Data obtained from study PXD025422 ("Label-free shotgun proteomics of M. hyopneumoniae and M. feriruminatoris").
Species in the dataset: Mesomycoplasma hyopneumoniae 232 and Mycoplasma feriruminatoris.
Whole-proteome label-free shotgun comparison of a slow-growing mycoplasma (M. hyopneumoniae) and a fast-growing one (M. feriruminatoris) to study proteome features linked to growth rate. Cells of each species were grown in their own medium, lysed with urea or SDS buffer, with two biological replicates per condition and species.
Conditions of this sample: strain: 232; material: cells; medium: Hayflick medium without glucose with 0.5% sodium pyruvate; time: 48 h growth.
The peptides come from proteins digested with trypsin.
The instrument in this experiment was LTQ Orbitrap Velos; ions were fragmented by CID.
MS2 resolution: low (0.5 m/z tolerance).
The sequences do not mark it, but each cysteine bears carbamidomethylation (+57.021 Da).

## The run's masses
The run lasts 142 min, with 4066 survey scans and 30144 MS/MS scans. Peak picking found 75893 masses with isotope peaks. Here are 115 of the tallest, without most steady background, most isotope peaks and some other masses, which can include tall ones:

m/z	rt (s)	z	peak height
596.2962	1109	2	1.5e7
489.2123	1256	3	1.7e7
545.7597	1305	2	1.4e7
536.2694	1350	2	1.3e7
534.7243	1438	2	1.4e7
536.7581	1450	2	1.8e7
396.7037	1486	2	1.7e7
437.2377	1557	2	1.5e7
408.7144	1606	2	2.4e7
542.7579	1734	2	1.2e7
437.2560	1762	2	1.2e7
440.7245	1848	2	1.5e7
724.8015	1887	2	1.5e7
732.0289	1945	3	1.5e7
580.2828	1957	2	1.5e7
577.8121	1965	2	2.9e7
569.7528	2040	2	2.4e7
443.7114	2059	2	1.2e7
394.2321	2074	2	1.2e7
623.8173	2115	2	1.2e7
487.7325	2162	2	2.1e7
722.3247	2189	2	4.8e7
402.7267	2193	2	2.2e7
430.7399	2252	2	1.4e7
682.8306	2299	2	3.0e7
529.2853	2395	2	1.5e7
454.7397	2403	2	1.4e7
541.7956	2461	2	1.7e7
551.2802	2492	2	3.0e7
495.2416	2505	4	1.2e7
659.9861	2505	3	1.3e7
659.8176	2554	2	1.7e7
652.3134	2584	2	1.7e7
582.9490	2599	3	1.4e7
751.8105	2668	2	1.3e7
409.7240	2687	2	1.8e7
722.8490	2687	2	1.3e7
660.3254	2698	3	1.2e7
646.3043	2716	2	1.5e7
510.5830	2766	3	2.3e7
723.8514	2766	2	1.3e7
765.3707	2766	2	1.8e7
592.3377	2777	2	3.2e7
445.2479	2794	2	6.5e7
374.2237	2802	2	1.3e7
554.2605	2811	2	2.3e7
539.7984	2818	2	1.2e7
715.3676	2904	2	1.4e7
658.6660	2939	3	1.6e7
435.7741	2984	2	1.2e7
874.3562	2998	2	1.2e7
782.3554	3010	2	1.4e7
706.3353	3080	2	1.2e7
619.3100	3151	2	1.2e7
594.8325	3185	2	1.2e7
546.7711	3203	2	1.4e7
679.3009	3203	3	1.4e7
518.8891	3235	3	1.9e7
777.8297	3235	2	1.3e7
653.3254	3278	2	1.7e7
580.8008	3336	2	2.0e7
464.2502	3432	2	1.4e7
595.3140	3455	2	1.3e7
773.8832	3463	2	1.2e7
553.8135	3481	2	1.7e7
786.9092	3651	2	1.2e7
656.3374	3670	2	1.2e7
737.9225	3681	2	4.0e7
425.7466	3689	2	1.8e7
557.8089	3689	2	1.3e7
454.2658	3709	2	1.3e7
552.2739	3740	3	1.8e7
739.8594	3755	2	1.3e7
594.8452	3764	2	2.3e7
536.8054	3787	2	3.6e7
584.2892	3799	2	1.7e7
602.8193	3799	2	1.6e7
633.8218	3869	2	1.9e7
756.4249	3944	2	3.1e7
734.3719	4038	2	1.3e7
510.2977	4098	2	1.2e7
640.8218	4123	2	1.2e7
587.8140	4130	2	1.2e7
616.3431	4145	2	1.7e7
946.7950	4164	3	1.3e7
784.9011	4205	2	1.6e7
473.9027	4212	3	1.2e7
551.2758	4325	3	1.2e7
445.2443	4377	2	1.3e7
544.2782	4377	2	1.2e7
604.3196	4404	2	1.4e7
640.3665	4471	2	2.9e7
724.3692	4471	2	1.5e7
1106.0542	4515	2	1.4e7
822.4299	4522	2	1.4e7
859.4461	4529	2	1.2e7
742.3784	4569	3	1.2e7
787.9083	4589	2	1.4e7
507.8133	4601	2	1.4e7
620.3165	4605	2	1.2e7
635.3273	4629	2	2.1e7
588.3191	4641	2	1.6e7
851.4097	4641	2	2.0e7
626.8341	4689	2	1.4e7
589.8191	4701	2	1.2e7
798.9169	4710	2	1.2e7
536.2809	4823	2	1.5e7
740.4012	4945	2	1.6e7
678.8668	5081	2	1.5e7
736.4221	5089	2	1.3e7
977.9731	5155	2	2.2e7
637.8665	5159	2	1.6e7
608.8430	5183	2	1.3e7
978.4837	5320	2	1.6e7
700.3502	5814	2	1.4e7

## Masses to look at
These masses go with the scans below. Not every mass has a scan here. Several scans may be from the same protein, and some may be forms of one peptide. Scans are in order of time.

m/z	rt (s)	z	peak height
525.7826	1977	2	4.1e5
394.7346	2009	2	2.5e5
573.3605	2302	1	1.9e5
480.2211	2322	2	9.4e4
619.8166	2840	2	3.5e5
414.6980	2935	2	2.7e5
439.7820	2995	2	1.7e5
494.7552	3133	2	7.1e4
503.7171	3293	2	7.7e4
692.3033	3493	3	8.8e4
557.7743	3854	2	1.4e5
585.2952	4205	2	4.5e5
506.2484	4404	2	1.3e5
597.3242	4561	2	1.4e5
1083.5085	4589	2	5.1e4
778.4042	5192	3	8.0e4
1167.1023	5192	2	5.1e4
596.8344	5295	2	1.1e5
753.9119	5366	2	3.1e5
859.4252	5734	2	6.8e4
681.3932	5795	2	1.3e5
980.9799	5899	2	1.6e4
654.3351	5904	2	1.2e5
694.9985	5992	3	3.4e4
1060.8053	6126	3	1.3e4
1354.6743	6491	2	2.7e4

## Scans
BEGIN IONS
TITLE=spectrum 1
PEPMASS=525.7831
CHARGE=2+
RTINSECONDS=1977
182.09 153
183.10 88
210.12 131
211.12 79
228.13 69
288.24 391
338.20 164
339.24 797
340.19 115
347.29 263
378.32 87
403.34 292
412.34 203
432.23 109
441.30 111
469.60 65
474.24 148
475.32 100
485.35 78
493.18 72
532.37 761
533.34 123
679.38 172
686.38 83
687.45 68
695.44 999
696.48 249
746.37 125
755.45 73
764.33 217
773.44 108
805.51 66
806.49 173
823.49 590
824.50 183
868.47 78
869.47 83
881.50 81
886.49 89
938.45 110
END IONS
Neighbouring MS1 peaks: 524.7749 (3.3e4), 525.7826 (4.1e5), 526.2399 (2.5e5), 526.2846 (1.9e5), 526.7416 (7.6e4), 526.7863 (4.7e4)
Ion assignments: 210.12 b2-H2O, 228.13 b2, 338.20 b3-H2O, 339.24 b3-NH3, 347.29 y3, 412.34 y7²⁺, 475.32 y4, 532.37 y5, 533.34 y5 isotope, 686.38 b6-H2O, 695.44 y6, 696.48 y6 isotope, 773.44 b7-H2O, 805.51 y7-H2O, 806.49 y7-NH3, 823.49 y7, 824.50 y7 isotope, 886.49 b8-H2O
Interpretation: QVQYGQSIK [almost certain]
From: ZIP Zinc transporter (mhp289, Q601B3, Mesomycoplasma hyopneumoniae)

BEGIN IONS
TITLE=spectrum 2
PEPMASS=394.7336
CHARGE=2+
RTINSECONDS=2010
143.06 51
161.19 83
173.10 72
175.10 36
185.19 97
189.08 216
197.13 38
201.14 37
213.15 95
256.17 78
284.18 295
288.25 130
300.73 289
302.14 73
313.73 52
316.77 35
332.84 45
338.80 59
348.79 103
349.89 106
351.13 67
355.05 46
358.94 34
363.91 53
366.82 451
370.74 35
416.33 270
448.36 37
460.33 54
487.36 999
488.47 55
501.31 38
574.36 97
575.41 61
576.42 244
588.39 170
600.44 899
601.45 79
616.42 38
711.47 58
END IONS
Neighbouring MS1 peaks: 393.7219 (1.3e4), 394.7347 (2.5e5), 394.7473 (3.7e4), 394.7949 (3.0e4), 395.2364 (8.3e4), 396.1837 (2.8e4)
Ion assignments: 161.19 a2, 175.10 y1, 189.08 b2, 284.18 b3-H2O, 288.25 y2, 300.73 y5²⁺, 302.14 b3, 416.33 y3, 487.36 y4, 488.47 y4 isotope, 501.31 b5, 600.44 y5, 601.45 y5 isotope
Interpretation: STIAQIR [highly likely]
From: Segregation and condensation protein B (mhp654, Q5ZZQ3, Mesomycoplasma hyopneumoniae)

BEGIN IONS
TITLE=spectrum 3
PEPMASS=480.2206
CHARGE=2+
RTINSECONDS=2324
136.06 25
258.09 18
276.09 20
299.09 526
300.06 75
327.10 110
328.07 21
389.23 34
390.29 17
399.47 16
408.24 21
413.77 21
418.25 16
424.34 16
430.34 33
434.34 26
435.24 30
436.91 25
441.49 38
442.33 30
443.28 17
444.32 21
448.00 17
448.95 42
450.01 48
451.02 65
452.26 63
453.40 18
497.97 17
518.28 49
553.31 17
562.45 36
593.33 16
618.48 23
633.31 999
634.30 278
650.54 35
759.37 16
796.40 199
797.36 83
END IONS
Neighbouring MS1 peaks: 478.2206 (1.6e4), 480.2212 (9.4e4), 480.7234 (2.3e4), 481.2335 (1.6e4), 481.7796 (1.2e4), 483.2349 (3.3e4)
Ion assignments: 299.09 a2, 327.10 b2, 389.23 y3, 518.28 y4, 633.31 y5, 634.30 y5 isotope, 796.40 y6, 797.36 y6 isotope
Interpretation: YYDEIEK [more likely than not]; or YYDELEK [less likely]
From: Uncharacterized protein (mhp619, Q5ZZT8, Mesomycoplasma hyopneumoniae)

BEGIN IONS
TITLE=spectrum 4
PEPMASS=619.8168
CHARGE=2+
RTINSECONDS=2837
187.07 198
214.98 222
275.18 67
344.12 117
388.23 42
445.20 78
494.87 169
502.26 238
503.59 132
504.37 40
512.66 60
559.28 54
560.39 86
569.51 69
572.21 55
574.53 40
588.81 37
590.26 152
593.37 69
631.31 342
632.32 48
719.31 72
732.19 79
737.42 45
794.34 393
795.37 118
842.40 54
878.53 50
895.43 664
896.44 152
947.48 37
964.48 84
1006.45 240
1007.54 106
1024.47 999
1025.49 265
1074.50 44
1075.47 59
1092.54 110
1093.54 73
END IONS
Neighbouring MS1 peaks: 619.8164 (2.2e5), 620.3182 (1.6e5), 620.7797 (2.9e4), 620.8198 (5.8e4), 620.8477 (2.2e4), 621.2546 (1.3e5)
Ion assignments: 187.07 a2, 214.98 b2, 275.18 y2, 344.12 b3, 388.23 y3, 445.20 b4, 502.26 y4, 512.66 y8²⁺, 560.39 y9-H2O²⁺, 569.51 y9²⁺, 590.26 b5-H2O, 631.31 y5, 632.32 y5 isotope, 719.31 b6-H2O, 737.42 b6, 794.34 y6, 795.37 y6 isotope, 878.53 y7-NH3, 895.43 y7, 896.44 y7 isotope, 947.48 b8-NH3, 964.48 b8, 1006.45 y8-H2O, 1007.54 y8-H2O isotope, 1024.47 y8, 1025.49 y8 isotope, 1074.50 b9-H2O, 1075.47 b9-NH3, 1092.54 b9, 1093.54 b9 isotope
Interpretation: TLETYENIQK [almost certain]
From: Uncharacterized protein (mhp619, Q5ZZT8, Mesomycoplasma hyopneumoniae)

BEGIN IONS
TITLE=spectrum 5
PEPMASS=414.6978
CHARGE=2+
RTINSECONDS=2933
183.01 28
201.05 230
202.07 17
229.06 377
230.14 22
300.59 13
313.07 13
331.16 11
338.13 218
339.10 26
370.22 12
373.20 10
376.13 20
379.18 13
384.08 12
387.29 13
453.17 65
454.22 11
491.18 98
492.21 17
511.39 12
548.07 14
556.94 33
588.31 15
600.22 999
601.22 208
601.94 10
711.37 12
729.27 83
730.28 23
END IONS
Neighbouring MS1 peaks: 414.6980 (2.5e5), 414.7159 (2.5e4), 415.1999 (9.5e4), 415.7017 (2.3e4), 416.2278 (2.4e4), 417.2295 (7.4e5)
Ion assignments: nothing assigned
Interpretation: unassigned

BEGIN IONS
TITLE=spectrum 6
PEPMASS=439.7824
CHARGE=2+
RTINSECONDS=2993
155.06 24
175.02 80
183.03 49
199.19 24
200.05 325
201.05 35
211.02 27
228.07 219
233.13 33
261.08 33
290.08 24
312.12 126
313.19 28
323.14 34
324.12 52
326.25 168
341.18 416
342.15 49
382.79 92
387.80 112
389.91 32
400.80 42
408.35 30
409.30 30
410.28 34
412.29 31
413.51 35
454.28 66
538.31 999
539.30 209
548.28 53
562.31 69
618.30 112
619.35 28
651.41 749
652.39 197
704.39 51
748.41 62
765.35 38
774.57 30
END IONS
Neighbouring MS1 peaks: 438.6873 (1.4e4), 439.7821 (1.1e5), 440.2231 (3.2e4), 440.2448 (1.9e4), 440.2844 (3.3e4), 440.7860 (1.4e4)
Ion assignments: 175.02 y1, 200.05 a2, 211.02 b2-NH3, 228.07 b2, 312.12 y2, 323.14 b3-H2O, 324.12 b3-NH3, 326.25 y5²⁺, 341.18 b3, 382.79 y6²⁺, 454.28 b4, 538.31 y4, 539.30 y4 isotope, 651.41 y5, 652.39 y5 isotope, 704.39 b6
Interpretation: NLILIHR [almost certain]
From: Uncharacterized protein (mhp619, Q5ZZT8, Mesomycoplasma hyopneumoniae)

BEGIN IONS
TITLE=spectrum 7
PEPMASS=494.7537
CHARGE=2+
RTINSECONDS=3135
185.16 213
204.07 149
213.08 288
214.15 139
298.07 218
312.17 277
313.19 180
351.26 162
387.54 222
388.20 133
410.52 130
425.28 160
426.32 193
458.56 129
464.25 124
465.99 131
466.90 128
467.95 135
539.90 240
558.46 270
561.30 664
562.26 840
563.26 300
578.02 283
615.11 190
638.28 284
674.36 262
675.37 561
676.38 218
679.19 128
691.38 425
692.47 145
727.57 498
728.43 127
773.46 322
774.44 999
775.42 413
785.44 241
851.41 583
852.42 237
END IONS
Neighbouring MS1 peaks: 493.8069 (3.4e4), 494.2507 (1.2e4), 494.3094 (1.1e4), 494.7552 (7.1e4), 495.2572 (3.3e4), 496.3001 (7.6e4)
Ion assignments: 204.07 y2, 298.07 b2, 351.26 y3, 426.32 y7²⁺, 464.25 y4, 561.30 y5-NH3, 638.28 b5, 674.36 y6-NH3, 691.38 y6, 692.47 y6 isotope, 785.44 b6, 851.41 y7, 852.42 y7 isotope
Interpretation: HCINLFGK [almost certain]
From: Uncharacterized protein (mhp619, Q5ZZT8, Mesomycoplasma hyopneumoniae)

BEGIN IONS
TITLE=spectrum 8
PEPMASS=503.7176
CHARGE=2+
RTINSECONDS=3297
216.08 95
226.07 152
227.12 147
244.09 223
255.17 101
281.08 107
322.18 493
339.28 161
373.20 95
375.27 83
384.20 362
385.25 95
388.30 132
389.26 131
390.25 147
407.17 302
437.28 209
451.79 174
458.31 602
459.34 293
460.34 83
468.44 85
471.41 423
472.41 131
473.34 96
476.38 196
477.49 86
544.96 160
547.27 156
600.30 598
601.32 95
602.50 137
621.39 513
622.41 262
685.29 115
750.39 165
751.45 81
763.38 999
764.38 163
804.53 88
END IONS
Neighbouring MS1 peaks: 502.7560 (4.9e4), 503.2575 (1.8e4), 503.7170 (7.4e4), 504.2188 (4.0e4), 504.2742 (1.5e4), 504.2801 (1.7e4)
Ion assignments: 216.08 a2, 226.07 b2-H2O, 244.09 b2, 322.18 y2, 407.17 b3, 437.28 y3, 600.30 y4, 601.32 y4 isotope, 685.29 b5, 763.38 y5, 764.38 y5 isotope
Interpretation: NEYYDFR [almost certain]
From: Uncharacterized protein (mhp619, Q5ZZT8, Mesomycoplasma hyopneumoniae)

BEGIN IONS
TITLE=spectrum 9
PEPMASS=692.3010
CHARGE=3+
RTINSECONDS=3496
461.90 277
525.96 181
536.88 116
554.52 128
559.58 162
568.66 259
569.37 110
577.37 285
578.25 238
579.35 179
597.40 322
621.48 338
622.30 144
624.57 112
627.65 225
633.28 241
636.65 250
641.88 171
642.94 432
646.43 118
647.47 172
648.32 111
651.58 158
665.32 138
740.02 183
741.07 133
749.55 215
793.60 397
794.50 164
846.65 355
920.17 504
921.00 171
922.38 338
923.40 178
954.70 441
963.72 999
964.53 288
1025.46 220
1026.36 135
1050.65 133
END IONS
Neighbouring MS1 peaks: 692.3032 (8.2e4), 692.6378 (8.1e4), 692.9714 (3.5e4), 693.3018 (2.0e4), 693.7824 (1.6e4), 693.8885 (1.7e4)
Ion assignments: 461.90 b9²⁺, 525.96 b10²⁺, 554.52 b11²⁺, 577.37 y10²⁺, 597.40 b6, 641.88 y11²⁺, 642.94 b18³⁺, 740.02 y13²⁺, 749.55 b14²⁺, 793.60 b8, 794.50 b8 isotope, 846.65 b16²⁺, 920.17 b17²⁺, 922.38 b9, 923.40 b9 isotope, 954.70 b18-H2O²⁺, 963.72 b18²⁺, 1025.46 y9, 1026.36 y9 isotope, 1050.65 b10
Interpretation: SGTHTLPVEQGDM(ox)QGHFSM [almost certain]

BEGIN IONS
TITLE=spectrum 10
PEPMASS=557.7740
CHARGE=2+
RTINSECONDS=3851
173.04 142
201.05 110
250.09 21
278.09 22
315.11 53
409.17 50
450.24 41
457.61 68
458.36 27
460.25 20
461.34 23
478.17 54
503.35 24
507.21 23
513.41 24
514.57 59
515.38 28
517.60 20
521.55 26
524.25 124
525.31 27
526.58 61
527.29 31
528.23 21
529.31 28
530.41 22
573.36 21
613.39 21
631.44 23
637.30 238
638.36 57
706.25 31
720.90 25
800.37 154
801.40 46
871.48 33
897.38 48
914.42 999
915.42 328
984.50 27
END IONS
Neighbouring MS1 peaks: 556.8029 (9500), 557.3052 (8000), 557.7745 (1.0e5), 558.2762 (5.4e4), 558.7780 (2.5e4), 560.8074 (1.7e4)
Ion assignments: 173.04 a2, 201.05 b2, 315.11 b3, 409.17 y3, 450.24 a4, 460.25 b4-H2O, 478.17 b4, 524.25 y4, 525.31 y4 isotope, 573.36 b5-H2O, 637.30 y5, 638.36 y5 isotope, 706.25 b6, 800.37 y6, 801.40 y6 isotope, 897.38 y7-NH3, 914.42 y7, 915.42 y7 isotope
Interpretation: TVNYIDFDK [almost certain]
From: Uncharacterized protein (mhp619, Q5ZZT8, Mesomycoplasma hyopneumoniae)

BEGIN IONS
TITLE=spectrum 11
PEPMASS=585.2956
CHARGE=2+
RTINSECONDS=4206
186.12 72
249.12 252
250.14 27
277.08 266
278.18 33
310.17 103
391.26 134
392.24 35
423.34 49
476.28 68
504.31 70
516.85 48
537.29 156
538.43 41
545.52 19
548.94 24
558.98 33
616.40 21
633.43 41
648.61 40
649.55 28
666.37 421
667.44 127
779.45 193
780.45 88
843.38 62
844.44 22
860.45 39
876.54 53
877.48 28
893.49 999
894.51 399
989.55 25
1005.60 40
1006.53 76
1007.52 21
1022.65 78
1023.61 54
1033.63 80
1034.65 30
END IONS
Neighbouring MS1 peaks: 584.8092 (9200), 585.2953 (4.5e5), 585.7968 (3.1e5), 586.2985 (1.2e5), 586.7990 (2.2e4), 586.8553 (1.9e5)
Ion assignments: 249.12 a2, 277.08 b2, 310.17 y2, 391.26 b3, 392.24 b3 isotope, 423.34 y3, 476.28 a4, 504.31 b4, 537.29 y4, 538.43 y4 isotope, 616.40 b5-NH3, 633.43 b5, 666.37 y5, 667.44 y5 isotope, 779.45 y6, 780.45 y6 isotope, 843.38 b7-NH3, 844.44 b7-NH3 isotope, 860.45 b7, 876.54 y7-NH3, 877.48 y7-NH3 isotope, 893.49 y7, 894.51 y7 isotope, 1006.53 b8-NH3, 1007.52 b8-NH3 isotope, 1022.65 y8
Interpretation: FENLENLYK [almost certain]
From: ZIP Zinc transporter (mhp289, Q601B3, Mesomycoplasma hyopneumoniae)

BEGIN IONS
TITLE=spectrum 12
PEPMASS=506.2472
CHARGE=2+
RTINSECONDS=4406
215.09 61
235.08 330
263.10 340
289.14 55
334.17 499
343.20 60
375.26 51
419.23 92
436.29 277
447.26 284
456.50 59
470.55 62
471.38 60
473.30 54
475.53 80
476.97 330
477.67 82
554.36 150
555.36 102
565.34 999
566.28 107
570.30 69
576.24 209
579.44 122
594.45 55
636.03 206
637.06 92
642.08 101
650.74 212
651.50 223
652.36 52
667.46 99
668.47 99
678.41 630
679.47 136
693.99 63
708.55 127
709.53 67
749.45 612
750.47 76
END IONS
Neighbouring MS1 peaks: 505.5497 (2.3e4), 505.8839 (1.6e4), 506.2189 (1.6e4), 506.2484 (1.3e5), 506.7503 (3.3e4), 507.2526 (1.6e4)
Ion assignments: 235.08 a2, 263.10 b2, 289.14 y2, 334.17 b3, 375.26 y6²⁺, 419.23 y3-NH3 or a4, 436.29 y3, 447.26 b4, 565.34 y4, 566.28 y4 isotope, 576.24 b5, 678.41 y5, 679.47 y5 isotope, 749.45 y6, 750.47 y6 isotope
Interpretation: DFAIEFNR [almost certain]
From: Segregation and condensation protein B (mhp654, Q5ZZQ3, Mesomycoplasma hyopneumoniae)

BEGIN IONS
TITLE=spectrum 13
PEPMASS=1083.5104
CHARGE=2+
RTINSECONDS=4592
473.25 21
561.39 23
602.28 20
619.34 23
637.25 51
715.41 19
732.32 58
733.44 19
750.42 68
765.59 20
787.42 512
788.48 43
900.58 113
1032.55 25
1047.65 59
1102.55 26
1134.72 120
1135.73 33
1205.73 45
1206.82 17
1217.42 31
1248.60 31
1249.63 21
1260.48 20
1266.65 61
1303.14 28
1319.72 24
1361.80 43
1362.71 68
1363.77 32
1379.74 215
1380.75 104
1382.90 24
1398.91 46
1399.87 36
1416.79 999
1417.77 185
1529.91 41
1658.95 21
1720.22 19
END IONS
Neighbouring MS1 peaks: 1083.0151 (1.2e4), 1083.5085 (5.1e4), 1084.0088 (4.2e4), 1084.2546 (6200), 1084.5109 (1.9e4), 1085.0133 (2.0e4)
Ion assignments: 561.39 y6, 619.34 b5-H2O, 637.25 b5, 732.32 b6-H2O, 733.44 b6-NH3, 750.42 b6, 765.59 y15²⁺, 787.42 y8, 788.48 y8 isotope, 900.58 y9, 1032.55 b9, 1047.65 y10, 1102.55 b10-NH3, 1134.72 y11, 1135.73 y11 isotope, 1205.73 y12, 1206.82 y12 isotope, 1248.60 b11-H2O, 1266.65 b11, 1319.72 y13, 1361.80 b12-H2O, 1362.71 b12-NH3, 1363.77 b12-NH3 isotope, 1379.74 b12, 1380.75 b12 isotope, 1398.91 y14-H2O, 1399.87 y14-H2O isotope, 1416.79 y14, 1417.77 y14 isotope, 1529.91 y15, 1658.95 y16
Interpretation: NYTEEIPNASFLPENGGTGR [almost certain]
From: Lipoprotein (CIB43_00298, A0A223M9G7, Mesomycoplasma hyopneumoniae)

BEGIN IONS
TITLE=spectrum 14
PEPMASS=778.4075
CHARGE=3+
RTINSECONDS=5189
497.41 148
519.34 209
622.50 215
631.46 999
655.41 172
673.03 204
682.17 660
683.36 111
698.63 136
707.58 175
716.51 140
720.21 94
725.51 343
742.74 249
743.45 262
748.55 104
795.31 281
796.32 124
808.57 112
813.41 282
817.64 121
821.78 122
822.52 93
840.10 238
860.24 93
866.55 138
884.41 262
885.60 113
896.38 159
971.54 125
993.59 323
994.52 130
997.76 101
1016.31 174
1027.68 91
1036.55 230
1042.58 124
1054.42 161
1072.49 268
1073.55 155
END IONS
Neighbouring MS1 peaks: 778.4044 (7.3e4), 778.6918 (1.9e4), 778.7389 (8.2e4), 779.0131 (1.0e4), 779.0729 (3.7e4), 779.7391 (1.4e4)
Ion assignments: 497.41 y9²⁺, 519.34 y5, 631.46 y12²⁺, 655.41 b6, 682.17 y6 or y13²⁺, 725.51 y14²⁺, 795.31 y7, 796.32 y7 isotope, 813.41 b8, 840.10 y17²⁺, 884.41 b9, 885.60 b9 isotope, 896.38 y8 or y18²⁺, 971.54 b10, 993.59 y9, 994.52 y9 isotope, 1036.55 b21²⁺, 1072.49 b11, 1073.55 b11 isotope
Interpretation: GIIEELGTASTPGNPTLYGVTSR [highly likely]
From: Segregation and condensation protein B (mhp654, Q5ZZQ3, Mesomycoplasma hyopneumoniae)

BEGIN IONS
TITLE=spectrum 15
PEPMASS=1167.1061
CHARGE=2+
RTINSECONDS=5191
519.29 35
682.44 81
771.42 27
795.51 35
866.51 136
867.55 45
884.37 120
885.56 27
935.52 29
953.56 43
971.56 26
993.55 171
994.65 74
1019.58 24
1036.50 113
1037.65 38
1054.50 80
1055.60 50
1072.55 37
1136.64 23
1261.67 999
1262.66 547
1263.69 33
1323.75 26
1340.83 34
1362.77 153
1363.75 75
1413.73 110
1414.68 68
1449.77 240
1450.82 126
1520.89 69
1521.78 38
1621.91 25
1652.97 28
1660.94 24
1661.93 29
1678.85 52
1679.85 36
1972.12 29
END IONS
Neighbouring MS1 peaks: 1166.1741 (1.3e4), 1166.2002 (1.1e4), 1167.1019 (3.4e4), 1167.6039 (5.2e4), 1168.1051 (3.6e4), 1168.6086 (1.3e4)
Same neutral mass as scan 14, in a different charge state and at about the same time. The peaks in common include that scan's b9, b10, b11, y5 and y9.
Ion assignments: 519.29 y5, 682.44 y6, 866.51 b9-H2O, 867.55 b9-H2O isotope, 884.37 b9, 885.56 b9 isotope, 953.56 b10-H2O, 971.56 b10, 993.55 y9, 994.65 y9 isotope, 1054.50 b11-H2O, 1055.60 b11-H2O isotope, 1072.55 b11, 1261.67 y12, 1262.66 y12 isotope, 1323.75 b14-NH3, 1340.83 b14, 1362.77 y13, 1363.75 y13 isotope, 1449.77 y14, 1450.82 y14 isotope, 1621.91 y16, 1660.94 y17-H2O, 1661.93 y17-NH3, 1678.85 y17, 1679.85 y17 isotope
Interpretation: GIIEELGTASTPGNPTLYGVTSR [highly likely]
From: Segregation and condensation protein B (mhp654, Q5ZZQ3, Mesomycoplasma hyopneumoniae)

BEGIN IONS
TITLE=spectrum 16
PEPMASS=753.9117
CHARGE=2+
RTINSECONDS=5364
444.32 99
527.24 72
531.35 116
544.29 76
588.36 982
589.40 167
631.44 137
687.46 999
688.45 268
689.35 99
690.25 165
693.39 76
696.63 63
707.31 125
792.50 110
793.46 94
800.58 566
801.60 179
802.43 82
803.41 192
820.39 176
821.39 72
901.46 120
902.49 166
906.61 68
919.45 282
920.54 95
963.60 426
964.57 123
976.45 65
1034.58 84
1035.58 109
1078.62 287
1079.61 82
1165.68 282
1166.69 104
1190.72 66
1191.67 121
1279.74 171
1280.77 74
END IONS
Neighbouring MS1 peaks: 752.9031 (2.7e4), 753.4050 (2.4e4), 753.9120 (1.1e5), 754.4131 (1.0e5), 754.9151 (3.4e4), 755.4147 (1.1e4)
Ion assignments: 444.32 y4, 527.24 b6-NH3, 531.35 y5, 544.29 b6, 588.36 y6, 589.40 y6 isotope, 631.44 y12-H2O²⁺, 687.46 y7, 688.45 y7 isotope, 690.25 b7-NH3, 707.31 b7, 800.58 y8, 801.60 y8 isotope, 803.41 b8-NH3, 820.39 b8, 821.39 b8 isotope, 901.46 b9-H2O, 902.49 b9-NH3, 919.45 b9, 920.54 b9 isotope, 963.60 y9, 964.57 y9 isotope, 976.45 b10, 1078.62 y10, 1079.61 y10 isotope, 1165.68 y11, 1166.69 y11 isotope, 1279.74 y12, 1280.77 y12 isotope
Interpretation: GGINSDYIVGSLLAK [almost certain]
From: Segregation and condensation protein B (mhp654, Q5ZZQ3, Mesomycoplasma hyopneumoniae)

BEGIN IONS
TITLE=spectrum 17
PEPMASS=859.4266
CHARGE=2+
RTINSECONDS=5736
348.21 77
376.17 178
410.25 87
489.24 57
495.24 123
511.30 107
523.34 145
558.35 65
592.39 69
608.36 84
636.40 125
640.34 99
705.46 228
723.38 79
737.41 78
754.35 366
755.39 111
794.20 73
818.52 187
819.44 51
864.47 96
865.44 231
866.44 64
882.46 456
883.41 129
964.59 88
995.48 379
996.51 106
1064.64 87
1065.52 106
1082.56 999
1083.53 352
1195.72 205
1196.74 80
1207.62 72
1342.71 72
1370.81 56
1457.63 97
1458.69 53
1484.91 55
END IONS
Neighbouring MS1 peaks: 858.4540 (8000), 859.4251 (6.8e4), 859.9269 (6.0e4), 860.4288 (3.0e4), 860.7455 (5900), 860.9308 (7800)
Ion assignments: 376.17 b3, 489.24 y8-H2O²⁺, 495.24 a4, 511.30 y4, 523.34 b4, 608.36 a5, 636.40 b5, 640.34 y5, 705.46 b6-H2O, 723.38 b6, 737.41 y6-NH3, 754.35 y6, 755.39 y6 isotope, 818.52 b7-H2O, 819.44 b7-H2O isotope, 864.47 y7-H2O, 865.44 y7-NH3, 866.44 y7-NH3 isotope, 882.46 y7, 883.41 y7 isotope, 964.59 b8, 995.48 y8, 996.51 y8 isotope, 1064.64 y9-H2O, 1065.52 y9-NH3, 1082.56 y9, 1083.53 y9 isotope, 1195.72 y10, 1196.74 y10 isotope, 1207.62 b10, 1370.81 b11, 1457.63 y12, 1458.69 y12 isotope, 1484.91 b12
Interpretation: IFDFLSIQNEYNSK [almost certain]
From: Uncharacterized protein (mhp619, Q5ZZT8, Mesomycoplasma hyopneumoniae)

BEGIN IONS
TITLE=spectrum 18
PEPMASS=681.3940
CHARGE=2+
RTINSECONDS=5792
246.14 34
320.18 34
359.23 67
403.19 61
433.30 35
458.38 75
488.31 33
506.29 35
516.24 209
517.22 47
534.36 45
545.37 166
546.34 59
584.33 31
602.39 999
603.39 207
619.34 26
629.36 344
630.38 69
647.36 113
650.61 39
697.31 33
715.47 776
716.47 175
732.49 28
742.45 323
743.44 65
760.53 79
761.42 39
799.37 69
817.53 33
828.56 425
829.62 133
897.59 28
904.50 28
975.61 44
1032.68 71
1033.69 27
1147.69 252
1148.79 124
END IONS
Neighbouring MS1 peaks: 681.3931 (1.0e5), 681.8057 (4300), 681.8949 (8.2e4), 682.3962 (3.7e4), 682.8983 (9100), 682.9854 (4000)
Ion assignments: 246.14 y2, 458.38 y4, 488.31 y9²⁺, 506.29 a5, 516.24 b5-H2O, 517.22 b5-H2O isotope, 534.36 b5, 545.37 y5, 546.34 y5 isotope, 584.33 y6-H2O, 602.39 y6, 603.39 y6 isotope, 619.34 a6, 629.36 b6-H2O, 630.38 b6-H2O isotope, 647.36 b6, 715.47 y7, 716.47 y7 isotope, 732.49 a7, 742.45 b7-H2O, 760.53 b7, 761.42 b7 isotope, 799.37 b8-H2O, 817.53 b8, 828.56 y8, 829.62 y8 isotope, 904.50 b9, 1032.68 y10, 1033.69 y10 isotope, 1147.69 y11, 1148.79 y11 isotope
Interpretation: TIDGFILGSVIAR [almost certain]
From: ZIP Zinc transporter (mhp289, Q601B3, Mesomycoplasma hyopneumoniae)

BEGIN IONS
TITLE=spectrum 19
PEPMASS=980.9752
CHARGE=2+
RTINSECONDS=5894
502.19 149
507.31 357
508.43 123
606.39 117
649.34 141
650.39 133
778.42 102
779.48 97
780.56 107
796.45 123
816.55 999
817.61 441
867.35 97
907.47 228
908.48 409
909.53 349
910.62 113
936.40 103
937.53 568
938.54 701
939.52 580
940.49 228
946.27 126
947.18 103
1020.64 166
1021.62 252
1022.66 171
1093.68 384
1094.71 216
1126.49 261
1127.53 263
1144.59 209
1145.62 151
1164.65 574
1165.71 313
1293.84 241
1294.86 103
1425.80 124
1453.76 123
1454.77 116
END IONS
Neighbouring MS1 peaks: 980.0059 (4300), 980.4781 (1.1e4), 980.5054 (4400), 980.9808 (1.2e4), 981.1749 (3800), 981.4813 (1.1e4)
Ion assignments: 502.19 b4-H2O, 507.31 y4, 508.43 y4 isotope, 606.39 y5, 649.34 b5-H2O, 778.42 b6-H2O or y13²⁺, 796.45 b6, 816.55 y7, 817.61 y7 isotope, 867.35 b7, 1093.68 y9, 1094.71 y9 isotope, 1126.49 b9-H2O, 1127.53 b9-NH3, 1144.59 b9, 1145.62 b9 isotope, 1164.65 y10, 1165.71 y10 isotope, 1293.84 y11, 1294.86 y11 isotope, 1453.76 b12, 1454.77 b12 isotope
Interpretation: EFQDFEANYPLVFNVK with an M+1 precursor [highly likely]
From: a variant or close relative of Uncharacterized protein (mhp619, Q5ZZT8, Mesomycoplasma hyopneumoniae)

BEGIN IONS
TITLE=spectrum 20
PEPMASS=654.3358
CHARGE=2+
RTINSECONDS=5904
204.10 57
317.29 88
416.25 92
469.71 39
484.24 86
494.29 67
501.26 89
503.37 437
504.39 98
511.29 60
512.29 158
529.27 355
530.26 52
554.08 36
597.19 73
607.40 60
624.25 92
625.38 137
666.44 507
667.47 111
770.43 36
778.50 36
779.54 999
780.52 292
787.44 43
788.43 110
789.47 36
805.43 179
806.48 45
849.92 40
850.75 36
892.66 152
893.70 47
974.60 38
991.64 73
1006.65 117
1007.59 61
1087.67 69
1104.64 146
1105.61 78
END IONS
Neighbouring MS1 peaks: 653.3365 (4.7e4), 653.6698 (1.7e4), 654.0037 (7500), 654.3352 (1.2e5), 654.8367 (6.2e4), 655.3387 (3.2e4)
Ion assignments: 204.10 y2, 317.29 y3, 416.25 b4, 501.26 a5, 503.37 y4, 504.39 y4 isotope, 511.29 b5-H2O, 512.29 b5-NH3, 529.27 b5, 530.26 b5 isotope, 624.25 b6-H2O, 625.38 b6-NH3, 666.44 y5, 667.47 y5 isotope, 779.54 y6, 780.52 y6 isotope, 787.44 b7-H2O, 788.43 b7-NH3, 789.47 b7-NH3 isotope, 805.43 b7, 806.48 b7 isotope, 892.66 y7, 893.70 y7 isotope, 974.60 b8-NH3, 991.64 b8, 1006.65 y8, 1007.59 y8 isotope, 1087.67 b9-NH3, 1104.64 b9, 1105.61 b9 isotope
Interpretation: DGENILYWIGK [almost certain]
From: Uncharacterized protein (mhp619, Q5ZZT8, Mesomycoplasma hyopneumoniae)

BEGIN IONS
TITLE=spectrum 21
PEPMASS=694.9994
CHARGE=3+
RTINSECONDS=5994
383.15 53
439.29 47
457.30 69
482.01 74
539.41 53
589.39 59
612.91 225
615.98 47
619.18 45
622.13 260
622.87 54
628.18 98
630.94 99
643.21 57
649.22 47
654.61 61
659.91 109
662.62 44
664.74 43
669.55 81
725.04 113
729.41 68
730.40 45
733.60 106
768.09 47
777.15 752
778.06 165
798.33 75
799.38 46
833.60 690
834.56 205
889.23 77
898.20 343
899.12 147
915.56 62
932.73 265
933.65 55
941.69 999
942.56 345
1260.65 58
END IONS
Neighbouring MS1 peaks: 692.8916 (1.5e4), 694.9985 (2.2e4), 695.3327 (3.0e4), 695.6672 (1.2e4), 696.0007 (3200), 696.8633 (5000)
Ion assignments: 439.29 y3, 482.01 y7²⁺, 539.41 y8²⁺, 612.91 y9²⁺, 622.13 y15-H2O³⁺, 628.18 y15³⁺, 669.55 y10²⁺, 729.41 b7-NH3, 733.60 y11²⁺, 777.15 y12²⁺, 833.60 y13²⁺, 898.20 y14²⁺, 932.73 y15-H2O²⁺, 941.69 y15²⁺
Interpretation: SNSELSQLFDCIHLYEK [almost certain]
From: Uncharacterized protein (mhp619, Q5ZZT8, Mesomycoplasma hyopneumoniae)

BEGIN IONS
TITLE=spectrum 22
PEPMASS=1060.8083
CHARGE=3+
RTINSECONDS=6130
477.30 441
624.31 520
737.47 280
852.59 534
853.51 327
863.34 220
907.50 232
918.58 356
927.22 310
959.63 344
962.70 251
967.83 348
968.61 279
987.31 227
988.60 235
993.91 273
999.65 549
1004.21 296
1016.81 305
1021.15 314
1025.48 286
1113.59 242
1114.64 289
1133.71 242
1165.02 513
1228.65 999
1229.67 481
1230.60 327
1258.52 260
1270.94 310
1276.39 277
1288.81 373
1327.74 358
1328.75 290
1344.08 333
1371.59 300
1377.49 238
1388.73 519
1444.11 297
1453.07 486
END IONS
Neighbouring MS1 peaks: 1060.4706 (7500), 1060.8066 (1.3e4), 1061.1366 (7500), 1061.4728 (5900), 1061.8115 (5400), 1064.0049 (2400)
Ion assignments: 477.30 y4, 624.31 y5, 737.47 y6, 852.59 y7, 853.51 y7 isotope, 863.34 b14²⁺, 918.58 b15-H2O²⁺, 927.22 b15²⁺ or b7, 999.65 y8, 1025.48 b17-H2O²⁺, 1113.59 y9, 1133.71 b9-H2O, 1165.02 b19²⁺, 1228.65 y10, 1229.67 y10 isotope, 1327.74 y11, 1328.75 y11 isotope, 1388.73 y23²⁺, 1444.11 y24-H2O²⁺, 1453.07 y24²⁺
Interpretation: FQEFDLFSHEDQN(deam)SQVDNFDLFSSQR [about even]; or FQEFDLFSHEDQ(deam)NSQVDNFDLFSSQR [less likely]; or FQEFDLFSHEDQNSQVDNFDLFSSQR with an M+1 precursor [less likely]
From: Segregation and condensation protein B (mhp654, Q5ZZQ3, Mesomycoplasma hyopneumoniae), if the peptide is right

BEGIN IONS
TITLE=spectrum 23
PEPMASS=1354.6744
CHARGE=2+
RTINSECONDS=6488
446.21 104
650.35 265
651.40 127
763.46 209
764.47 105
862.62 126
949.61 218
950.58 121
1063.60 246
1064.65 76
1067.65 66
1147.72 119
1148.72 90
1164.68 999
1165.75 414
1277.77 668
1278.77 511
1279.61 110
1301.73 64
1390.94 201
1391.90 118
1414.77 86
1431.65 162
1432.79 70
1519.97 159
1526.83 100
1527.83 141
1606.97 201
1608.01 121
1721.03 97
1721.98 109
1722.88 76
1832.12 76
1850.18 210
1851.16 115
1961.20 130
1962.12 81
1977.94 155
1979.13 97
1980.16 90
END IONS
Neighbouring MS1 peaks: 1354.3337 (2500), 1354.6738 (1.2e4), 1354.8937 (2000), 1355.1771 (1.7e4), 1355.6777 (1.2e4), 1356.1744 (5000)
Ion assignments: 446.21 y4, 650.35 y6, 651.40 y6 isotope, 763.46 y7, 764.47 y7 isotope, 862.62 y8, 949.61 y9, 950.58 y9 isotope, 1063.60 y10, 1064.65 y10 isotope, 1147.72 y11-NH3, 1148.72 y11-NH3 isotope, 1164.68 y11, 1165.75 y11 isotope, 1277.77 y12, 1278.77 y12 isotope, 1301.73 b12-NH3, 1390.94 y13, 1391.90 y13 isotope, 1414.77 b13-NH3, 1431.65 b13, 1432.79 b13 isotope, 1519.97 y14, 1526.83 b14-H2O, 1527.83 b14-NH3, 1606.97 y15, 1608.01 y15 isotope, 1721.03 y16, 1721.98 y16 isotope, 1832.12 y17-H2O, 1850.18 y17, 1851.16 y17 isotope, 1977.94 y18, 1979.13 y18 isotope
Interpretation: NSLDSTIQENSEIITNSVLGFNGQK [almost certain]
From: Lipoprotein (CIB43_00298, A0A223M9G7, Mesomycoplasma hyopneumoniae)

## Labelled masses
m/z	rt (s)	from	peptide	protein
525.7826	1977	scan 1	QVQYGQSIK	mhp289
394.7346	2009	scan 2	STIAQIR	mhp654
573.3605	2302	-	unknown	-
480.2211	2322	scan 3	YYDEIEK (I or L uncertain)	mhp619
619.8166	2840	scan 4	TLETYENIQK	mhp619
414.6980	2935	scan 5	unknown	-
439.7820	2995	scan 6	NLILIHR	mhp619
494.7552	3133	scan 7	HCINLFGK	mhp619
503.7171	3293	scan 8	NEYYDFR	mhp619
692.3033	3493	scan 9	SGTHTLPVEQGDM(ox)QGHFSM	-
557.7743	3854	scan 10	TVNYIDFDK	mhp619
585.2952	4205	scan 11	FENLENLYK	mhp289
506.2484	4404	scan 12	DFAIEFNR	mhp654
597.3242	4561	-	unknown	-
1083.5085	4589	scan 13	NYTEEIPNASFLPENGGTGR	Lipoprotein (A0A223M9G7)
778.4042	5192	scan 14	GIIEELGTASTPGNPTLYGVTSR	mhp654
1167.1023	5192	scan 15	GIIEELGTASTPGNPTLYGVTSR	mhp654
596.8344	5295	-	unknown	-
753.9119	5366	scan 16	GGINSDYIVGSLLAK	mhp654
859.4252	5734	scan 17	IFDFLSIQNEYNSK	mhp619
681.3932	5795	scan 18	TIDGFILGSVIAR	mhp289
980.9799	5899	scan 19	EFQDFEANYPLVFNVK with an M+1 precursor	a variant or close relative of mhp619
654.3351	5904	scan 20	DGENILYWIGK	mhp619
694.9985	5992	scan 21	SNSELSQLFDCIHLYEK	mhp619
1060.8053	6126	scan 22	FQEFDLFSHEDQN(deam)SQVDNFDLFSSQR (only a guess)	mhp654, if the peptide is right
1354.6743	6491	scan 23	NSLDSTIQENSEIITNSVLGFNGQK	Lipoprotein (A0A223M9G7)

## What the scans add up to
- Scans 1, 11 and 18: 3 peptides of ZIP Zinc transporter (mhp289, Q601B3, Mesomycoplasma hyopneumoniae). These scans cover residues 24-32, 99-111 and 141-149 of its 240 residues.
- Scans 2, 12, 14, 15 and 16: 4 peptides of Segregation and condensation protein B (mhp654, Q5ZZQ3, Mesomycoplasma hyopneumoniae). These scans cover residues 41-48 and 106-150 of its 195 residues. Scan 22 may belong here too.
- Scans 3, 4, 6, 7, 8, 10, 17, 19, 20 and 21: 10 peptides of Uncharacterized protein (mhp619, Q5ZZT8, Mesomycoplasma hyopneumoniae) or of its close relatives.
- Scans 13 and 23: 2 peptides of Lipoprotein (CIB43_00298, A0A223M9G7, Mesomycoplasma hyopneumoniae). These scans cover residues 65-89 and 104-123 of its 204 residues.